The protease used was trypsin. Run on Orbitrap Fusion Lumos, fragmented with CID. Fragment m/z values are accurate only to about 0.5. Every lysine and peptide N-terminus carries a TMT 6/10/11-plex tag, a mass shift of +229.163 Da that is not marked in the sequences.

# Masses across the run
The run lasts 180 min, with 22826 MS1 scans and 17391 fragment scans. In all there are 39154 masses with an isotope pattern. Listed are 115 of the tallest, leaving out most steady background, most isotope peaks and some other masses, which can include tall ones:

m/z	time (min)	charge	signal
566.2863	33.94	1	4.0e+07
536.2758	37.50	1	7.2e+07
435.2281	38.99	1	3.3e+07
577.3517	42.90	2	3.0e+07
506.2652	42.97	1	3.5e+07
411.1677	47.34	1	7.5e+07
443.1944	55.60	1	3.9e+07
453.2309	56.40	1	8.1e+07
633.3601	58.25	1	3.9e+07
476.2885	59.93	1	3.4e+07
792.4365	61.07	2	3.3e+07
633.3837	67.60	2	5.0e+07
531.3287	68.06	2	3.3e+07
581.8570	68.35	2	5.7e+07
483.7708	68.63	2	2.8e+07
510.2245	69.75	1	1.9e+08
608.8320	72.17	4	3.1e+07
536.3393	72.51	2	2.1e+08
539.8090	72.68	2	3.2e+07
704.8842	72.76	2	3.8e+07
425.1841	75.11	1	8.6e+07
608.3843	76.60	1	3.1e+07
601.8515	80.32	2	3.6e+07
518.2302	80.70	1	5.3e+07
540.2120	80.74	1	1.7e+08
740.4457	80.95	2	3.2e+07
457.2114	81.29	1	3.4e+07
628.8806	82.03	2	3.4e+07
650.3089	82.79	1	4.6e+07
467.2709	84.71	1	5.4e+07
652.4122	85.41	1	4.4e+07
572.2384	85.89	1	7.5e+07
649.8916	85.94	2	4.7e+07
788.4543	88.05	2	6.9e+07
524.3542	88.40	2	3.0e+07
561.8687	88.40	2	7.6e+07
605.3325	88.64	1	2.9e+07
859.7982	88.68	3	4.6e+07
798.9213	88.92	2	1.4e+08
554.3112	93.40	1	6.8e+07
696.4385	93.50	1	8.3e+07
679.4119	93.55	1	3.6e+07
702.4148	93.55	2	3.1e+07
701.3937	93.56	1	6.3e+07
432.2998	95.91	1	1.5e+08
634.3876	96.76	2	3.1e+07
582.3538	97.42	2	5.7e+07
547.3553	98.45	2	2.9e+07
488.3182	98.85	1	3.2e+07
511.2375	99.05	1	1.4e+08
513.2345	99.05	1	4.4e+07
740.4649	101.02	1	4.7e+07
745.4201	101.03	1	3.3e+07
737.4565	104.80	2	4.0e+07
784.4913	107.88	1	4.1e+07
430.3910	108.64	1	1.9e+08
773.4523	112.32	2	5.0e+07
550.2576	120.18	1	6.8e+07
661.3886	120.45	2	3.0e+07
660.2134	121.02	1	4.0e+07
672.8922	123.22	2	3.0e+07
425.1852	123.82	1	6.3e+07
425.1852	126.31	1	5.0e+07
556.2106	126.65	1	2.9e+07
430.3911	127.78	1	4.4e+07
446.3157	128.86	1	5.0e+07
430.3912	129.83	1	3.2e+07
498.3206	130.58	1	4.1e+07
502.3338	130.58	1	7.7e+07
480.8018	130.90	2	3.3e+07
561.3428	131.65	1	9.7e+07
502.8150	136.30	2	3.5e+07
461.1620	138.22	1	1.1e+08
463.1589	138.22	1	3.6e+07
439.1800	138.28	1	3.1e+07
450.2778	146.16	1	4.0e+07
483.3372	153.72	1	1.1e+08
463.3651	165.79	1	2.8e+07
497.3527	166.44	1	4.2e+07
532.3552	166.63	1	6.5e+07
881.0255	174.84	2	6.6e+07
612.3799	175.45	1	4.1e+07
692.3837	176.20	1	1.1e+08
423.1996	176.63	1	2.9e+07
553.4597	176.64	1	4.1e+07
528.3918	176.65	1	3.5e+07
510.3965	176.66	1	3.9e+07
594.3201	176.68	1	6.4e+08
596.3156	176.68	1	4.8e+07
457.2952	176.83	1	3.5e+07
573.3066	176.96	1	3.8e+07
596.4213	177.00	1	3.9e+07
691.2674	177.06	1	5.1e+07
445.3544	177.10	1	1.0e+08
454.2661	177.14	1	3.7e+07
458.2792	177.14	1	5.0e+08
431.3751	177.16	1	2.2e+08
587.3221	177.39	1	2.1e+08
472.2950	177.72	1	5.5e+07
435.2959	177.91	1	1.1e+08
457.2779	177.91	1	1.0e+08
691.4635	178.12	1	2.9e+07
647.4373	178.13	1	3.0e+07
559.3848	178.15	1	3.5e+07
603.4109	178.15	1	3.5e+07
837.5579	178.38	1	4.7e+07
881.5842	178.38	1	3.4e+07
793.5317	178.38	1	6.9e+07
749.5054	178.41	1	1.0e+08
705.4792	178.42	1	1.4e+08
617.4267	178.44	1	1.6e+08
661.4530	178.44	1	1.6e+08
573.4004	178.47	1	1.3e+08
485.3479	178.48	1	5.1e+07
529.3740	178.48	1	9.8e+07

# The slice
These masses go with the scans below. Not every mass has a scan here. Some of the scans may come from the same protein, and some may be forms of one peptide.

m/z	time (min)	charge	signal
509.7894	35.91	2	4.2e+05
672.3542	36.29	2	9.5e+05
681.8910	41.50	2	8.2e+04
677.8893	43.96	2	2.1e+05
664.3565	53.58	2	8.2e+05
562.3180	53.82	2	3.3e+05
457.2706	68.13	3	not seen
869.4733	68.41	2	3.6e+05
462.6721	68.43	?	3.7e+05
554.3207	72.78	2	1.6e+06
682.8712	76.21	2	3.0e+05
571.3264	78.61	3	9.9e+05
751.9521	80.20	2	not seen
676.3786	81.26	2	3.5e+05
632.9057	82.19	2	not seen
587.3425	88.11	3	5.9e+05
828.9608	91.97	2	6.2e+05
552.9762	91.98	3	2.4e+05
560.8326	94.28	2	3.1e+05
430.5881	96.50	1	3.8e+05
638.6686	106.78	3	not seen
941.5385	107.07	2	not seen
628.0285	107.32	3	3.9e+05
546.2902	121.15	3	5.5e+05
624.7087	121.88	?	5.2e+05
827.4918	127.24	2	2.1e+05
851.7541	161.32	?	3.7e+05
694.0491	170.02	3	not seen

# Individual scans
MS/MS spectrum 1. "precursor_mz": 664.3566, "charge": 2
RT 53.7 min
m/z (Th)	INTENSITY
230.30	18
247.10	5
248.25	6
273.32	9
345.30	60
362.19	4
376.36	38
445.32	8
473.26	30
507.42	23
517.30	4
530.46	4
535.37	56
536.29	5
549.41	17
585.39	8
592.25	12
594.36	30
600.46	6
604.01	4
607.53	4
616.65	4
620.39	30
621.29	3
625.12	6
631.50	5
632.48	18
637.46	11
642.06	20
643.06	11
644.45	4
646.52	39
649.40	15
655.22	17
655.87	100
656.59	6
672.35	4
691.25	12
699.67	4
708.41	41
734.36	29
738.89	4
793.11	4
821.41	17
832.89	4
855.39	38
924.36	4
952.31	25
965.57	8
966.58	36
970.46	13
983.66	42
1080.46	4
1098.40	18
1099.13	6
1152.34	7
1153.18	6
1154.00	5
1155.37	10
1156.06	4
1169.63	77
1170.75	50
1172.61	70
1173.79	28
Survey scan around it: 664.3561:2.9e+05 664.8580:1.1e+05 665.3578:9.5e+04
Assignment: DQFNSMK - confident, 99%
Assignments: 345.30 b1 | 376.36 y1 | 445.32 a2 | 473.26 b2 | 507.42 y2 | 592.25 a3 | 594.36 y3 | 620.39 b3 | 621.29 b3 M+1 | 655.22 parent-H2O²⁺ | 691.25 y4-NH3 | 708.41 y4 | 734.36 b4 | 821.41 b5 | 855.39 y5 | 952.31 b6 | 965.57 y6-H2O | 983.66 y6

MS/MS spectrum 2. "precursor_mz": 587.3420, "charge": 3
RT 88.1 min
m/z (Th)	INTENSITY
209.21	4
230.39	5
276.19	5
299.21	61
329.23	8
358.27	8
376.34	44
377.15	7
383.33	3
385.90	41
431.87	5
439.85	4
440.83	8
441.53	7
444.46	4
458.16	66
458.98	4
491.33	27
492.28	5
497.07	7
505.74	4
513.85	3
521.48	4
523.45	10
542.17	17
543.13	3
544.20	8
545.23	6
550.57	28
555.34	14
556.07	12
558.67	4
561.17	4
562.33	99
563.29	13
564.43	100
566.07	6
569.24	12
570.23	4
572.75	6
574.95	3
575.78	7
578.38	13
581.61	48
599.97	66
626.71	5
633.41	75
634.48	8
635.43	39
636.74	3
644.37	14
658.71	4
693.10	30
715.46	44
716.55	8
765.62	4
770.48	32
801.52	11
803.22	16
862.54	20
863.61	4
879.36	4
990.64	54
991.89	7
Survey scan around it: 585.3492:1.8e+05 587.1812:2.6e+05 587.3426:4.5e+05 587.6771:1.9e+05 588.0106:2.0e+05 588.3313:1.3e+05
Assignment: TITVAFQHAADK - confident, 99%
Assignments: 376.34 y1 | 377.15 y1 M+1 | 385.90 y5²⁺ | 431.87 b6²⁺ | 440.83 y6-H2O²⁺ | 444.46 b2 | 491.33 y2 | 492.28 y2 M+1 | 523.45 y7²⁺ | 555.34 b8-H2O²⁺ | 562.33 y3 | 563.29 y3 M+1 | 564.43 b8²⁺ | 581.61 parent-H2O³⁺ | 599.97 b9²⁺ | 633.41 y4 | 634.48 y4 M+1 | 635.43 b10²⁺ | 644.37 b4 | 693.10 b11²⁺ | 715.46 b5 or y11²⁺ | 770.48 y5 | 862.54 b6 | 863.61 b6 M+1 | 990.64 b7

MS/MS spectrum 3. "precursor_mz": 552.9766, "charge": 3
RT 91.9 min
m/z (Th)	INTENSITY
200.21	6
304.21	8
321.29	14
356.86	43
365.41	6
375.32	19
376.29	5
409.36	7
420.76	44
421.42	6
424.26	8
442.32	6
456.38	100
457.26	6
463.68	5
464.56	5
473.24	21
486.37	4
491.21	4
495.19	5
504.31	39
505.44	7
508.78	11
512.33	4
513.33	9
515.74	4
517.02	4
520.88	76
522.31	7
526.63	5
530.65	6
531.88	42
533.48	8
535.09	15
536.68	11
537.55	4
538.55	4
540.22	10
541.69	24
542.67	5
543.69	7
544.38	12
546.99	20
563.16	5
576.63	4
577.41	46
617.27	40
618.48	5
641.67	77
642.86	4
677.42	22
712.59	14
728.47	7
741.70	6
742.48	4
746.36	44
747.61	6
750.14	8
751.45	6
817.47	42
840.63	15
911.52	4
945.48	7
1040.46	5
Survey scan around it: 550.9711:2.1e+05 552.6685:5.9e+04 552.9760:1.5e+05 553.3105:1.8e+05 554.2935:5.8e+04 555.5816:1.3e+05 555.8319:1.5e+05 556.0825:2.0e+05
Assignment: IVAQAQAEIEAER - confident, 99%
Assignments: 304.21 y2 | 321.29 b4²⁺ | 356.86 b5²⁺ | 375.32 y3 | 376.29 y3 M+1 | 409.36 y7²⁺ | 420.76 b6²⁺ | 424.26 b2-H2O | 442.32 b2 | 456.38 b7²⁺ | 473.24 y8²⁺ | 486.37 y4-H2O | 504.31 y4 | 505.44 y4 M+1 | 508.78 y9²⁺ | 513.33 b3 | 520.88 b8²⁺ | 546.99 parent-H2O³⁺ | 577.41 b9²⁺ | 617.27 y5 | 641.67 b4 or b10²⁺ | 677.42 b11²⁺ | 712.59 b5 | 746.36 y6 | 817.47 y7 | 840.63 b6 | 911.52 b7 | 945.48 y8

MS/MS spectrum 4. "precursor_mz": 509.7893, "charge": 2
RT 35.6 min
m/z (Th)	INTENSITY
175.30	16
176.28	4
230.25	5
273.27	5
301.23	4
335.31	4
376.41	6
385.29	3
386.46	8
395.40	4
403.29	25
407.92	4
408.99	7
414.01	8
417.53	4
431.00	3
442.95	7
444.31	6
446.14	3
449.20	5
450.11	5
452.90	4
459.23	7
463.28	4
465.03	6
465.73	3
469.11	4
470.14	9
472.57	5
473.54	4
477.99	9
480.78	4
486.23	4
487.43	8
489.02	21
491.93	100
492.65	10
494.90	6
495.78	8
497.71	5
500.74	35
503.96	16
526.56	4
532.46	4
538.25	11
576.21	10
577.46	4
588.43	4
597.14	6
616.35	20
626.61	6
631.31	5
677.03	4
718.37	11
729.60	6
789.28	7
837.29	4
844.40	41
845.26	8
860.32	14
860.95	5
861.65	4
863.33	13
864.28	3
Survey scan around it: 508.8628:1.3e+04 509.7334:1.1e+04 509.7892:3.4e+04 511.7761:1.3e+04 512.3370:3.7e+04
Assignment: ASVEIDR - confident, 98%
Assignments: 175.30 y1 | 301.23 b1 | 385.29 y3-H2O | 403.29 y3 | 487.43 b3 | 500.74 parent-H2O²⁺ | 616.35 b4 | 631.31 y5 | 718.37 y6 | 729.60 b5 | 844.40 b6 | 845.26 b6 M+1

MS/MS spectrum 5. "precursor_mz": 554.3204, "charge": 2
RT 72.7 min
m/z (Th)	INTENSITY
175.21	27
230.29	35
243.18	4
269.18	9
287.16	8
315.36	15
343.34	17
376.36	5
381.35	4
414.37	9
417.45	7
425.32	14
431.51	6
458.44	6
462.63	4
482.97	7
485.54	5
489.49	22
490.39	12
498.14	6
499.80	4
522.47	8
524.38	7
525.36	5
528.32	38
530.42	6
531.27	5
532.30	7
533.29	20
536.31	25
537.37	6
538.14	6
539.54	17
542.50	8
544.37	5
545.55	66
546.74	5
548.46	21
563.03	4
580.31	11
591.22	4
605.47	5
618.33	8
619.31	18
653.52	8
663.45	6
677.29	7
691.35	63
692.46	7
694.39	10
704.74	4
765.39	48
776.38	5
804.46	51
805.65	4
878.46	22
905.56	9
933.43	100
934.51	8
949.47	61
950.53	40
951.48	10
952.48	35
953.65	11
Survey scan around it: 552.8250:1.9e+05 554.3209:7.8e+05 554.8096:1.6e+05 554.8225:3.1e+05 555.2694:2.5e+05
Assignment: IANYLER - confident, 99%
Assignments: 175.21 y1 | 287.16 y2-NH3 | 315.36 a1 | 343.34 b1 | 414.37 b2 | 528.32 b3 | 545.55 parent-H2O²⁺ | 580.31 y4 | 663.45 a4 | 677.29 y5-NH3 | 691.35 b4 | 692.46 b4 M+1 | 694.39 y5 | 765.39 y6 | 804.46 b5 | 805.65 b5 M+1 | 905.56 a6 | 933.43 b6 | 934.51 b6 M+1

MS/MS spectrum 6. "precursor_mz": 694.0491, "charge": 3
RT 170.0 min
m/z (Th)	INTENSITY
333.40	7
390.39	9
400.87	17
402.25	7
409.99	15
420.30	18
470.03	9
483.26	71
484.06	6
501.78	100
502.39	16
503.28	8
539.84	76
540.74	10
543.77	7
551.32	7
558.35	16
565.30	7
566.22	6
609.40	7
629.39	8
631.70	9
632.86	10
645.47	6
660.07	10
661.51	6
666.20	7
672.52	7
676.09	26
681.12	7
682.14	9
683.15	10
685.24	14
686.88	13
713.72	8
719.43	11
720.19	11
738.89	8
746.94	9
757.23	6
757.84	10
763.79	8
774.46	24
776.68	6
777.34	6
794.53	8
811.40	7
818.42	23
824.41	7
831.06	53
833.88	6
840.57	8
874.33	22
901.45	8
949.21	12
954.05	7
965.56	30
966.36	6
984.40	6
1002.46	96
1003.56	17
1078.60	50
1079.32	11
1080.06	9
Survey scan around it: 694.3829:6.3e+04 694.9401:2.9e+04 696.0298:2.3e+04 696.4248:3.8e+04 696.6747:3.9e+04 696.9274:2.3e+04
Assignment: ALGVTFFLPEGDAISASR - fairly confident, 90%
Assignments: 402.25 y4-H2O | 420.30 y4 | 483.26 b7²⁺ | 501.78 y10²⁺ | 539.84 b8²⁺ | 558.35 y11²⁺ | 631.70 y12²⁺ | 672.52 b11-H2O²⁺ | 719.43 y7 | 738.89 b12²⁺ | 774.46 b13²⁺ | 818.42 b6 | 831.06 b14²⁺ | 833.88 y16²⁺ | 874.33 b15²⁺ | 965.56 b7 | 966.36 b7 M+1 | 1002.46 y10 | 1003.56 y10 M+1 | 1078.60 b8

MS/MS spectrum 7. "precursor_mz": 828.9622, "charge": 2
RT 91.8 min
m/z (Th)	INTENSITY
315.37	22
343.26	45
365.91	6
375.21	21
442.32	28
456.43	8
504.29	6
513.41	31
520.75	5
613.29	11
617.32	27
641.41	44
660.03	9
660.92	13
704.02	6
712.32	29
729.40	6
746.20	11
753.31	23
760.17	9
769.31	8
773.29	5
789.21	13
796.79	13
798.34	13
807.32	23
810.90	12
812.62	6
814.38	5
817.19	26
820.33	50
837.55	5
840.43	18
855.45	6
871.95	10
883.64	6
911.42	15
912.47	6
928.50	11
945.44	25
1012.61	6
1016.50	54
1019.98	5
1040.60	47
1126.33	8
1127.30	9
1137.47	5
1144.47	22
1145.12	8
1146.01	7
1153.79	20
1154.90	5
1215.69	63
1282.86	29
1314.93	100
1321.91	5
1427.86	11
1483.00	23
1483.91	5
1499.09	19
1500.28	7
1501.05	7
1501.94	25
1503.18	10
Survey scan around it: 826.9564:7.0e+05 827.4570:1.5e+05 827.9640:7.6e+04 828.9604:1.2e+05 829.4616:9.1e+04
The same neutral mass as scan 3, in a different charge state and at about the same time. Shared peaks include scan 3's b6, b7, y3, y4, y5, y6, y7 and y8.
Assignment: IVAQAQAEIEAER - confident, 99%
Assignments: 315.37 a1 | 343.26 b1 | 375.21 y3 | 442.32 b2 | 504.29 y4 | 513.41 b3 | 613.29 a4 | 617.32 y5 | 641.41 b4 | 712.32 b5 | 729.40 y6-NH3 | 746.20 y6 | 812.62 a6 | 817.19 y7 | 820.33 parent-H2O²⁺ | 840.43 b6 | 883.64 a7 | 911.42 b7 | 912.47 b7 M+1 | 928.50 y8-NH3 | 945.44 y8 | 1012.61 a8 | 1016.50 y9 | 1040.60 b8 | 1144.47 y10 | 1153.79 b9 | 1154.90 b9 M+1 | 1215.69 y11 | 1282.86 b10 | 1314.93 y12 | 1483.00 b12 | 1483.91 b12 M+1

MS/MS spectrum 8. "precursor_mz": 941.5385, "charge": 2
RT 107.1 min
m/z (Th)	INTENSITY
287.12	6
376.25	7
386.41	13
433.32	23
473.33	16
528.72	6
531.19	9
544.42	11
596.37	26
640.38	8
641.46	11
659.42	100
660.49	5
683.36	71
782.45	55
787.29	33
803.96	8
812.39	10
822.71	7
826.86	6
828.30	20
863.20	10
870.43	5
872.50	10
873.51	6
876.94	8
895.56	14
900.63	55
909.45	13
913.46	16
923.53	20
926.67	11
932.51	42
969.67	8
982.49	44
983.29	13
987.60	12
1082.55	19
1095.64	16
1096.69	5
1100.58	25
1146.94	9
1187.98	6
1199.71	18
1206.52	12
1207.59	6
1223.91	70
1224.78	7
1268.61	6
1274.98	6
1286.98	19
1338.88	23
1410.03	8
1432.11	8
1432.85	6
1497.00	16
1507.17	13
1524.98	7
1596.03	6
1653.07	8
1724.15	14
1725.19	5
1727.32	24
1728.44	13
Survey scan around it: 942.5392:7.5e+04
Assignment: GVSADQISIVSYGK - confident, 99%
Assignments: 287.12 b1 | 376.25 y1 | 386.41 b2 | 433.32 y2 | 473.33 b3 | 544.42 b4 | 596.37 y3 | 641.46 b5-H2O | 659.42 b5 | 660.49 b5 M+1 | 683.36 y4 | 782.45 y5 | 787.29 b6 | 872.50 a7 | 895.56 y6 | 900.63 b7 | 932.51 parent-H2O²⁺ | 969.67 b8-H2O | 982.49 y7 | 987.60 b8 | 1082.55 b9-H2O | 1095.64 y8 | 1096.69 y8 M+1 | 1100.58 b9 | 1199.71 b10 | 1223.91 y9 | 1224.78 y9 M+1 | 1268.61 b11-H2O | 1286.98 b11 | 1338.88 y10 | 1410.03 y11 | 1432.85 b12-NH3 | 1497.00 y12 | 1596.03 y13

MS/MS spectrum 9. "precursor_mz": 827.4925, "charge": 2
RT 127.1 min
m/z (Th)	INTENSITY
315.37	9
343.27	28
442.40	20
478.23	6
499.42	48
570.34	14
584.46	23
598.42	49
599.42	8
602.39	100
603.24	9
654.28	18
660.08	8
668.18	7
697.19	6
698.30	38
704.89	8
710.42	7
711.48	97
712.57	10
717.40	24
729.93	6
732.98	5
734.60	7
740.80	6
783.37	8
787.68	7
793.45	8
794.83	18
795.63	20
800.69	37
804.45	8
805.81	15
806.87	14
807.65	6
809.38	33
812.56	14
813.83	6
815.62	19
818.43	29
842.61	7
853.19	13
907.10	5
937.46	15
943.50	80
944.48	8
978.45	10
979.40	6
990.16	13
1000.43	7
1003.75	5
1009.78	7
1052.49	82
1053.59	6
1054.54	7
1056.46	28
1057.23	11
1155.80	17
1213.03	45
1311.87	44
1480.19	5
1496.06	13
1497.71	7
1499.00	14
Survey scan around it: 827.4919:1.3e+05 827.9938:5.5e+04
Assignment: LVGVIPEDQSVLR - confident, 99%
Assignments: 315.37 a1 | 343.27 b1 | 442.40 b2 | 499.42 b3 | 570.34 a4 | 584.46 y5-H2O | 598.42 b4 | 599.42 b4 M+1 | 602.39 y5 | 603.24 y5 M+1 | 711.48 b5 | 712.57 b5 M+1 | 717.40 y6 | 818.43 parent-H2O²⁺ | 937.46 b7 | 943.50 y8 | 944.48 y8 M+1 | 1052.49 b8 | 1053.59 b8 M+1 | 1056.46 y9 | 1155.80 y10 | 1213.03 y11 | 1311.87 y12

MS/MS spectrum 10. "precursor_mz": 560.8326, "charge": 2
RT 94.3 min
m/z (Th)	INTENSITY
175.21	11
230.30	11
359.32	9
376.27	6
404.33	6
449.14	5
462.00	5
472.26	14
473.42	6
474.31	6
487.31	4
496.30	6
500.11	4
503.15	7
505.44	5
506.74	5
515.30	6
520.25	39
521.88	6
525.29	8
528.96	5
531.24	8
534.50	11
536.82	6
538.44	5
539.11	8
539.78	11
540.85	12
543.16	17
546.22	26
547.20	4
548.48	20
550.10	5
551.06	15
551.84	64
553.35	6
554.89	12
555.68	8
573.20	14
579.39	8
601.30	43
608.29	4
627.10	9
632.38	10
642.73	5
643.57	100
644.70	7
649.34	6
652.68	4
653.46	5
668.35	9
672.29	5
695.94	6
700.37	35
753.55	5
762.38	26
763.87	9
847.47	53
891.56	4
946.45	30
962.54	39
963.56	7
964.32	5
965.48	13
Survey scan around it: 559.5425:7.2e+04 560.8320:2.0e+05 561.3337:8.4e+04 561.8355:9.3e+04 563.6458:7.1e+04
Assignment: ELEVFVR - confident, 99%
Assignments: 175.21 y1 | 359.32 b1 | 472.26 b2 | 520.25 y4 | 551.84 parent-H2O²⁺ | 573.20 a3 | 601.30 b3 | 632.38 y5-NH3 | 649.34 y5 | 700.37 b4 | 762.38 y6 | 847.47 b5 | 946.45 b6

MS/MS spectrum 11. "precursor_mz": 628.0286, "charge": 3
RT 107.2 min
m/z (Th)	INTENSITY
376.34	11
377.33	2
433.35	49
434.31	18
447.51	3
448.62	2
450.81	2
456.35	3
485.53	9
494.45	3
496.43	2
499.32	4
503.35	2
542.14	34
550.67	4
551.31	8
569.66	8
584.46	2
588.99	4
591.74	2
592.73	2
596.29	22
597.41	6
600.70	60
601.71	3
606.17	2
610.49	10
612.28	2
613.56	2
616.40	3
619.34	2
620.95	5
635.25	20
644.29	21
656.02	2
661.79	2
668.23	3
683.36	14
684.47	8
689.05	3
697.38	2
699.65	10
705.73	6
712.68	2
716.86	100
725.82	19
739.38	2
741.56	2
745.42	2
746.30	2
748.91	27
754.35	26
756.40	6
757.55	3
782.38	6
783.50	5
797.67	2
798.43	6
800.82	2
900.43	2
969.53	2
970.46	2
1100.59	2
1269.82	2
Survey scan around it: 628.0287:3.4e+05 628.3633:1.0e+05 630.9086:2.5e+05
Same neutral mass as scan 8, at another charge and at about the same time. Recurring here: that scan's b7, b9, y1, y2, y3, y4 and y5.
Assignment: GVSADQISIVSYGK - confident, 99%
Assignments: 376.34 y1 | 377.33 y1 M+1 | 433.35 y2 | 434.31 y2 M+1 | 485.53 b8-H2O²⁺ | 494.45 b8²⁺ | 542.14 b9-H2O²⁺ | 596.29 y3 | 597.41 y3 M+1 | 600.70 b10²⁺ | 612.28 y9²⁺ | 635.25 b11-H2O²⁺ or b11-NH3²⁺ | 644.29 b11²⁺ | 683.36 y4 | 684.47 y4 M+1 | 716.86 b12-H2O²⁺ | 725.82 b12²⁺ | 748.91 y12²⁺ | 754.35 b13²⁺ | 782.38 y5 | 798.43 y13²⁺ | 900.43 b7 | 969.53 b8-H2O | 1100.59 b9

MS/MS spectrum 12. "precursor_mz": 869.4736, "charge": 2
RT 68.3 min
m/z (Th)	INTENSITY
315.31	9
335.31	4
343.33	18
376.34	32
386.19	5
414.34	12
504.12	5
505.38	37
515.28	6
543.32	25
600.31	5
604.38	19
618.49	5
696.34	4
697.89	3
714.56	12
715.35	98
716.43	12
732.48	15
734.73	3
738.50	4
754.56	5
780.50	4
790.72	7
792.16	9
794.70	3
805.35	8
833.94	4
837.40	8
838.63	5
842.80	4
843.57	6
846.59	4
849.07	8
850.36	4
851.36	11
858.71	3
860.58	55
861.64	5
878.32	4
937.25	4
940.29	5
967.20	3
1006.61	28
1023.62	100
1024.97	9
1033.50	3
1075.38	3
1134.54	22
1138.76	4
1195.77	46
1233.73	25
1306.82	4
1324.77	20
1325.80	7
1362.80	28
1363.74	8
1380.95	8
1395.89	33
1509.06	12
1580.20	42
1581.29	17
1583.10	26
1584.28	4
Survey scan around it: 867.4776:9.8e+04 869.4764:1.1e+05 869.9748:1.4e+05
Assignment: LAEGDYQQVEK - confident, 99%
Assignments: 315.31 a1 | 343.33 b1 | 376.34 y1 | 414.34 b2 | 505.38 y2 | 515.28 a3 | 543.32 b3 | 600.31 b4 | 604.38 y3 | 714.56 y4-H2O | 715.35 b5 | 716.43 b5 M+1 | 732.48 y4 | 843.57 y5-NH3 | 1006.61 b7 | 1023.62 y6 | 1134.54 b8 | 1138.76 y7 | 1195.77 y8 | 1233.73 b9 | 1306.82 y9-H2O | 1324.77 y9 | 1325.80 y9 M+1 | 1362.80 b10 | 1363.74 b10 M+1 | 1395.89 y10

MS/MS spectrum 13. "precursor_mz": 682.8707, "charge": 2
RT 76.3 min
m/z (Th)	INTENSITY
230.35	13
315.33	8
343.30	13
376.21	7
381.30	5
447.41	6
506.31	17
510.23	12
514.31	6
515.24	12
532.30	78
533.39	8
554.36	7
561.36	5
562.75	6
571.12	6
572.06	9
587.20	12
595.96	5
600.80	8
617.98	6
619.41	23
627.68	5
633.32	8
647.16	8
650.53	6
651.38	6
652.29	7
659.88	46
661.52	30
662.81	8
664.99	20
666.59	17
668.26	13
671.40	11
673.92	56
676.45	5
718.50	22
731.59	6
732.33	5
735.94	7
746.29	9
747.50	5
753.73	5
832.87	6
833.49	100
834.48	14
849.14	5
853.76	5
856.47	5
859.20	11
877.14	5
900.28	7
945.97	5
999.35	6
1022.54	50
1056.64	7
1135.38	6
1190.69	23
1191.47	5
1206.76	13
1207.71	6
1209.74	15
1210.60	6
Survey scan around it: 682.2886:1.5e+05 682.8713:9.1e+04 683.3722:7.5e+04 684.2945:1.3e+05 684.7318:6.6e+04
Assignment: IYLVDQNDR - confident, 99%
Assignments: 343.30 b1 | 506.31 b2 | 514.31 y4-H2O | 515.24 y4-NH3 | 532.30 y4 | 533.39 y4 M+1 | 619.41 b3 | 673.92 parent-H2O²⁺ | 718.50 b4 | 746.29 y6 | 833.49 b5 | 834.48 b5 M+1 | 1022.54 y8 | 1190.69 b8

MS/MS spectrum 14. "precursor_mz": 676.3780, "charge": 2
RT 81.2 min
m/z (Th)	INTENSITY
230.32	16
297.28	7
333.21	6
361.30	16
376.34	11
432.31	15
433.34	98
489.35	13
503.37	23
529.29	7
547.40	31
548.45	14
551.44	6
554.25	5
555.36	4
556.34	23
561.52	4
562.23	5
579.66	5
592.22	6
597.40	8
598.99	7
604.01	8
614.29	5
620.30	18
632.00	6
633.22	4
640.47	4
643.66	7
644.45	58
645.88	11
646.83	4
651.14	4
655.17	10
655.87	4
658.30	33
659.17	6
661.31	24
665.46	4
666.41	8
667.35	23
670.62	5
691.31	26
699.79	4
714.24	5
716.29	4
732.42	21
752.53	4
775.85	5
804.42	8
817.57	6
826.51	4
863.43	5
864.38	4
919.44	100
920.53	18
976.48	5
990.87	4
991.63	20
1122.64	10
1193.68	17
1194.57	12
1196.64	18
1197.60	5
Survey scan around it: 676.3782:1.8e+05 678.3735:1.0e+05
Assignment: MAGMAIDGK - confident, 99%
Assignments: 333.21 a1 | 361.30 b1 | 376.34 y1 | 432.31 b2 | 433.34 y2 | 489.35 b3 | 620.30 b4 | 644.45 y4-NH3 | 661.31 y4 | 667.35 parent-H2O²⁺ | 691.31 b5 | 732.42 y5 | 804.42 b6 | 863.43 y6 | 919.44 b7 | 920.53 y7 | 976.48 b8 | 991.63 y8

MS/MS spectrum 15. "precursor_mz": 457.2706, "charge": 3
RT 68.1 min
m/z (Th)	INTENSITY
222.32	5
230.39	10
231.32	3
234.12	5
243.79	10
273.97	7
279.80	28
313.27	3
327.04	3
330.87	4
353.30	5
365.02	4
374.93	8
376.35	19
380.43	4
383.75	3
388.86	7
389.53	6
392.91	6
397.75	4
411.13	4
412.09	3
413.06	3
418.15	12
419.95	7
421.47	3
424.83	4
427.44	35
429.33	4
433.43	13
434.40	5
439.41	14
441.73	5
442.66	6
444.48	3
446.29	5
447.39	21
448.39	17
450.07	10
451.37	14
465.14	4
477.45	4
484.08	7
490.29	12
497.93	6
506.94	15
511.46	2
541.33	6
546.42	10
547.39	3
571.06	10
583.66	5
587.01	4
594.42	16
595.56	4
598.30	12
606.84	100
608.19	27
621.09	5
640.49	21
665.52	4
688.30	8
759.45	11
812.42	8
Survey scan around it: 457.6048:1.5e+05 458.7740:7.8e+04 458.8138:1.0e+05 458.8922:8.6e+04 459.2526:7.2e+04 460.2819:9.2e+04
Assignment: GRDFAFAK - confident, 99%
Assignments: 279.80 b3²⁺ | 376.35 y1 | 447.39 y2 | 451.37 parent-H2O³⁺ | 594.42 y3 | 595.56 y3 M+1 | 665.52 y4 | 812.42 y5

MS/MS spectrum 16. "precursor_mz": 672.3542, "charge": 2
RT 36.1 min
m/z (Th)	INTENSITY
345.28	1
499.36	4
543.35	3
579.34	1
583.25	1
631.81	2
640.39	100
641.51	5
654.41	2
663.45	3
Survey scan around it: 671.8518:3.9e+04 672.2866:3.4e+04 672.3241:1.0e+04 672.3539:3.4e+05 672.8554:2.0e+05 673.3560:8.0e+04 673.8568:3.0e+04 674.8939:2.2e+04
Assignment: DQFNSM(+15.99)K - tentative, 60% / something unlisted - tentative, 40%
Assignments: 663.45 parent-H2O²⁺

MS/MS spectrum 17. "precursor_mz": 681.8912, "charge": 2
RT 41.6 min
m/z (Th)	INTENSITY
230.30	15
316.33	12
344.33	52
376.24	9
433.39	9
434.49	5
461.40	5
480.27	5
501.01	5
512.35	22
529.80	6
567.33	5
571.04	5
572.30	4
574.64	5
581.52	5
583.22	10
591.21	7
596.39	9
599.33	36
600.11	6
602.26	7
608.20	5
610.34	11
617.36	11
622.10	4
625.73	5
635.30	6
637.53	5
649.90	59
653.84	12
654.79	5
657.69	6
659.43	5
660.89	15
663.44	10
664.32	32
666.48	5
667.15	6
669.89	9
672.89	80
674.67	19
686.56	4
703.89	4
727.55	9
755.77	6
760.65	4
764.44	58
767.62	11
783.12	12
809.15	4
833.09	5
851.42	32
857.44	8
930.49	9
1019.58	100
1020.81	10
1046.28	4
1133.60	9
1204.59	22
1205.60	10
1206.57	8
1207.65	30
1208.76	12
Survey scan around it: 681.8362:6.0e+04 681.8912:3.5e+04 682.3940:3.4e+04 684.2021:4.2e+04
Assignment: NPASPAYGK - confident, 99%
Assignments: 316.33 a1 | 344.33 b1 | 376.24 y1 | 433.39 y2 | 512.35 b3 | 596.39 y3 | 599.33 b4 | 672.89 parent-H2O²⁺ | 764.44 y5 | 851.42 y6 | 930.49 b7 | 1019.58 y8

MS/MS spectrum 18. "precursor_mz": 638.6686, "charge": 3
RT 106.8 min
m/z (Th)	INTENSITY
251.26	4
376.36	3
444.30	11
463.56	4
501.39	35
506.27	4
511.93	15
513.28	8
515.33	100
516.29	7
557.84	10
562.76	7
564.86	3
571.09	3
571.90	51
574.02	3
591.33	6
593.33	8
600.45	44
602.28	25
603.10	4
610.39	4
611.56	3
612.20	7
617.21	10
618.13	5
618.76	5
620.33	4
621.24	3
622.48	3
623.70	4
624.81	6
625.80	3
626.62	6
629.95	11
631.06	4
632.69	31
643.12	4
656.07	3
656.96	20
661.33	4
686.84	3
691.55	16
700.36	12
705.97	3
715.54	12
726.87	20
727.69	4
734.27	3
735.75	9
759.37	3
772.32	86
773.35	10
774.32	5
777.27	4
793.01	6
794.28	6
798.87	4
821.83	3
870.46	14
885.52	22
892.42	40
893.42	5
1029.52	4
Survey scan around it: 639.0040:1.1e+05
Assignment: YAEIADHLGLSAPGDR - confident, 99%
Assignments: 444.30 y4 | 511.93 y10²⁺ | 515.33 y5 | 516.29 y5 M+1 | 571.90 b8²⁺ | 593.33 b3 | 600.45 b9²⁺ | 602.28 y6 | 603.10 y6 M+1 | 632.69 parent-H2O³⁺ | 656.96 b10²⁺ | 661.33 y13²⁺ | 691.55 b11-H2O²⁺ | 700.36 b11²⁺ | 715.54 y7 | 726.87 b12-H2O²⁺ | 735.75 b12²⁺ | 772.32 y8 | 773.35 y8 M+1 | 870.46 b15²⁺ | 885.52 y9 | 892.42 b6 | 893.42 b6 M+1 | 1029.52 b7

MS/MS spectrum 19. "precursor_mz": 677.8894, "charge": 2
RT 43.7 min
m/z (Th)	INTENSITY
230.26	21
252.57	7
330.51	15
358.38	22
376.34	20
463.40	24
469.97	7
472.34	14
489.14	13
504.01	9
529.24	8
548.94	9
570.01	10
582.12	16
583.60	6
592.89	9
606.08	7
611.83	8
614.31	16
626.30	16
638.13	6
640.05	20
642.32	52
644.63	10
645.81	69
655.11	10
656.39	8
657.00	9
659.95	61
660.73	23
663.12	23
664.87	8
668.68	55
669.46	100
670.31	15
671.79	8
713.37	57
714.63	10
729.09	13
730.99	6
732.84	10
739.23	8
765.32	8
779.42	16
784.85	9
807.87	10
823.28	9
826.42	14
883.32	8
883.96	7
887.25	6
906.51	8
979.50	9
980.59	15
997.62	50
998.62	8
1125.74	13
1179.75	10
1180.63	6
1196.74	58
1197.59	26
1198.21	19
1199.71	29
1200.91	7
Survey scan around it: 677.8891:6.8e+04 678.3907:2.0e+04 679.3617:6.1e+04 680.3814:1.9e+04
Assignment: QNGISYSK - confident, 99%
Assignments: 358.38 b1 | 376.34 y1 | 463.40 y2 | 472.34 b2 | 529.24 b3 | 626.30 y3 | 642.32 b4 | 668.68 parent-H2O²⁺ | 713.37 y4 | 826.42 y5 | 883.32 y6 | 979.50 b7 | 980.59 y7-NH3 | 997.62 y7 | 998.62 y7 M+1

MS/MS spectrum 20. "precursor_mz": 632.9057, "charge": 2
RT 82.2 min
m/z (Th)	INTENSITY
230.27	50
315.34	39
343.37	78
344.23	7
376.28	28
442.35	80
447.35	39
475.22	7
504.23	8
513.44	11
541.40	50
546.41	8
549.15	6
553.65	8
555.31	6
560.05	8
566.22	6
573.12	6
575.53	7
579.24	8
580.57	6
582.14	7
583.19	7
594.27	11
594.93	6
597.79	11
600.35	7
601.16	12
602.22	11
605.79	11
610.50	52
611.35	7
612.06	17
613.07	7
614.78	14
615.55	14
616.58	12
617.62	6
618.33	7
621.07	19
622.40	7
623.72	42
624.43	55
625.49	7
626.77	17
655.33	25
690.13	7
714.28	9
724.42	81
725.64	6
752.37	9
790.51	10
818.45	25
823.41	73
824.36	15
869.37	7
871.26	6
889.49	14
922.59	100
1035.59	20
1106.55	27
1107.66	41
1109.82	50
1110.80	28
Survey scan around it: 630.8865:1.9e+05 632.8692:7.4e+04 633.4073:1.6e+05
Assignment: IVVNYAK - confident, 99%
Assignments: 315.34 a1 | 343.37 b1 | 376.28 y1 | 442.35 b2 | 447.35 y2 | 513.44 a3 | 541.40 b3 | 610.50 y3 | 611.35 y3 M+1 | 623.72 parent-H2O²⁺ | 655.33 b4 | 724.42 y4 | 790.51 a5 | 818.45 b5 | 823.41 y5 | 824.36 y5 M+1 | 889.49 b6 | 922.59 y6

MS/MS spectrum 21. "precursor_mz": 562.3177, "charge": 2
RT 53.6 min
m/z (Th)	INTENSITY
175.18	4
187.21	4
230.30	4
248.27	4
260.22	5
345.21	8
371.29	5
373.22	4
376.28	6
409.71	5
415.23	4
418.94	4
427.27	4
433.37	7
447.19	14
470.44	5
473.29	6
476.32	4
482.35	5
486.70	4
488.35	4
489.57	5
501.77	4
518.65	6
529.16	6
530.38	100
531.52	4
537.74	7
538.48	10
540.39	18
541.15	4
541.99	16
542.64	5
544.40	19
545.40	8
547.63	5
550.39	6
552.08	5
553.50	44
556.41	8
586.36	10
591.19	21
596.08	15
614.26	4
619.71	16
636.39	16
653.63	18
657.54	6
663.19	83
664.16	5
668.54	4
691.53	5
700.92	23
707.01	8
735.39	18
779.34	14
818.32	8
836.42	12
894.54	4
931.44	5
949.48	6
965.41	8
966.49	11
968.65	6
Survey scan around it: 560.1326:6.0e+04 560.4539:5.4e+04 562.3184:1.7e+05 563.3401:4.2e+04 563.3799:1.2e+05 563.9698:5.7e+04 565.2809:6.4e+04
Assignment: DGAYVTLR - leaning, 80% / something unlisted - doubtful, 20%
Assignments: 175.18 y1 | 345.21 b1 | 371.29 y3-H2O | 473.29 b3 | 488.35 y4 | 553.50 parent-H2O²⁺ | 636.39 b4 | 735.39 b5 | 779.34 y7 | 836.42 b6 | 931.44 b7-H2O | 949.48 b7

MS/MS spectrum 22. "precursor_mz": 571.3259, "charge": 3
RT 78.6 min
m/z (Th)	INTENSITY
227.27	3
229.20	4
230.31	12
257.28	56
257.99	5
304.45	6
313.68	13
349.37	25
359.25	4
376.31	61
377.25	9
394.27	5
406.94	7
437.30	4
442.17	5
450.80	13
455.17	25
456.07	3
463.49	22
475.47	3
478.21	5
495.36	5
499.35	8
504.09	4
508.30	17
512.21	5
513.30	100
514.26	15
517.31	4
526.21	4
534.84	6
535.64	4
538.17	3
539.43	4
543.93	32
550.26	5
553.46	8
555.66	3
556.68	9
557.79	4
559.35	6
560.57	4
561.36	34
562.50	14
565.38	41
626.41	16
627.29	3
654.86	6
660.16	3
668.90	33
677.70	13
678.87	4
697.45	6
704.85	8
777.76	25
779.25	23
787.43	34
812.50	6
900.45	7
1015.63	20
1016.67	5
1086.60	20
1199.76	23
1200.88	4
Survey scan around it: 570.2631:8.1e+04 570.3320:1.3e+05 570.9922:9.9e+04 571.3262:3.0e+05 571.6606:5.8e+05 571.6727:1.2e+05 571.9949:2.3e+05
Assignment: ETTPELDALHK - confident, 99%
Assignments: 257.28 y2²⁺ | 313.68 y3²⁺ | 349.37 y4²⁺ | 376.31 y1 | 377.25 y1 M+1 | 394.27 b5²⁺ | 406.94 y5²⁺ | 450.80 b6²⁺ | 463.49 y6²⁺ | 495.36 y2-H2O | 499.35 b7-H2O²⁺ | 508.30 b7²⁺ | 513.30 y2 | 514.26 y2 M+1 | 534.84 b8-H2O²⁺ | 543.93 b8²⁺ | 561.36 b3 | 562.50 b3 M+1 | 565.38 parent-H2O³⁺ | 626.41 y3 | 627.29 y3 M+1 | 668.90 b10²⁺ | 677.70 y10²⁺ | 697.45 y4 | 787.43 b5 | 812.50 y5 | 900.45 b6 | 1015.63 b7 | 1016.67 b7 M+1 | 1086.60 b8 | 1199.76 b9 | 1200.88 b9 M+1

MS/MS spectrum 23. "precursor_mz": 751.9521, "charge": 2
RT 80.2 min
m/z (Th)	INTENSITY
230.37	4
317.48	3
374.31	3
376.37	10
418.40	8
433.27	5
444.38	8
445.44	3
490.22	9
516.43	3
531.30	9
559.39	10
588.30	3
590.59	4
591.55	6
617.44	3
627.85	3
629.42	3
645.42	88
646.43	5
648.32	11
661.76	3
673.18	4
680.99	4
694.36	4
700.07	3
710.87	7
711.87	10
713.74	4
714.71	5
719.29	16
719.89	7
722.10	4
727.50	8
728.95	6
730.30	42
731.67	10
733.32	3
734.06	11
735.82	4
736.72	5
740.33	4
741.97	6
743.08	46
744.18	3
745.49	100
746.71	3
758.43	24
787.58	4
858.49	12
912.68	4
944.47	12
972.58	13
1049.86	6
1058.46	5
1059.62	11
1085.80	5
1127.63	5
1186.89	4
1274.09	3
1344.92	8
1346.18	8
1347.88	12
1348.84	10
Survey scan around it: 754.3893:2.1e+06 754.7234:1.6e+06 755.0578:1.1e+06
Assignment: STLNIPGTGGK - confident, 99%
Assignments: 376.37 y1 | 418.40 b2 | 433.27 y2 | 490.22 y3 | 531.30 b3 | 591.55 y4 | 617.44 a4 | 645.42 b4 | 646.43 b4 M+1 | 648.32 y5 | 727.50 y6-H2O | 740.33 b5-H2O | 743.08 parent-H2O²⁺ | 745.49 y6 | 758.43 b5 | 858.49 y7 | 912.68 b7 | 972.58 y8 | 1085.80 y9 | 1127.63 b10

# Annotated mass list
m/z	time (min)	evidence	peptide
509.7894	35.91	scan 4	ASVEIDR
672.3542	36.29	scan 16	DQFNSM(+15.99)K (uncertain)
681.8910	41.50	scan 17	NPASPAYGK
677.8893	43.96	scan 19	QNGISYSK
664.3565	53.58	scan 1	DQFNSMK
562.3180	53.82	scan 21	DGAYVTLR (uncertain)
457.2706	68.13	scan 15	GRDFAFAK
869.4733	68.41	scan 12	LAEGDYQQVEK
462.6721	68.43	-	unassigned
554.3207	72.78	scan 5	IANYLER
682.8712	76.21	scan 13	IYLVDQNDR
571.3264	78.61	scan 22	ETTPELDALHK
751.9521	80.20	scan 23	STLNIPGTGGK
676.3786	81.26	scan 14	MAGMAIDGK
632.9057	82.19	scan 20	IVVNYAK
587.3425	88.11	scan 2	TITVAFQHAADK
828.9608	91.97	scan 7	IVAQAQAEIEAER
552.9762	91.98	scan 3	IVAQAQAEIEAER
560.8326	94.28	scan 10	ELEVFVR
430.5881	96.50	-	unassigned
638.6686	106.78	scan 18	YAEIADHLGLSAPGDR
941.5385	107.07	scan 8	GVSADQISIVSYGK
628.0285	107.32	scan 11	GVSADQISIVSYGK
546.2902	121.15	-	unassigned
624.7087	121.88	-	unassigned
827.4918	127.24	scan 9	LVGVIPEDQSVLR
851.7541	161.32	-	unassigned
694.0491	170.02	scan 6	ALGVTFFLPEGDAISASR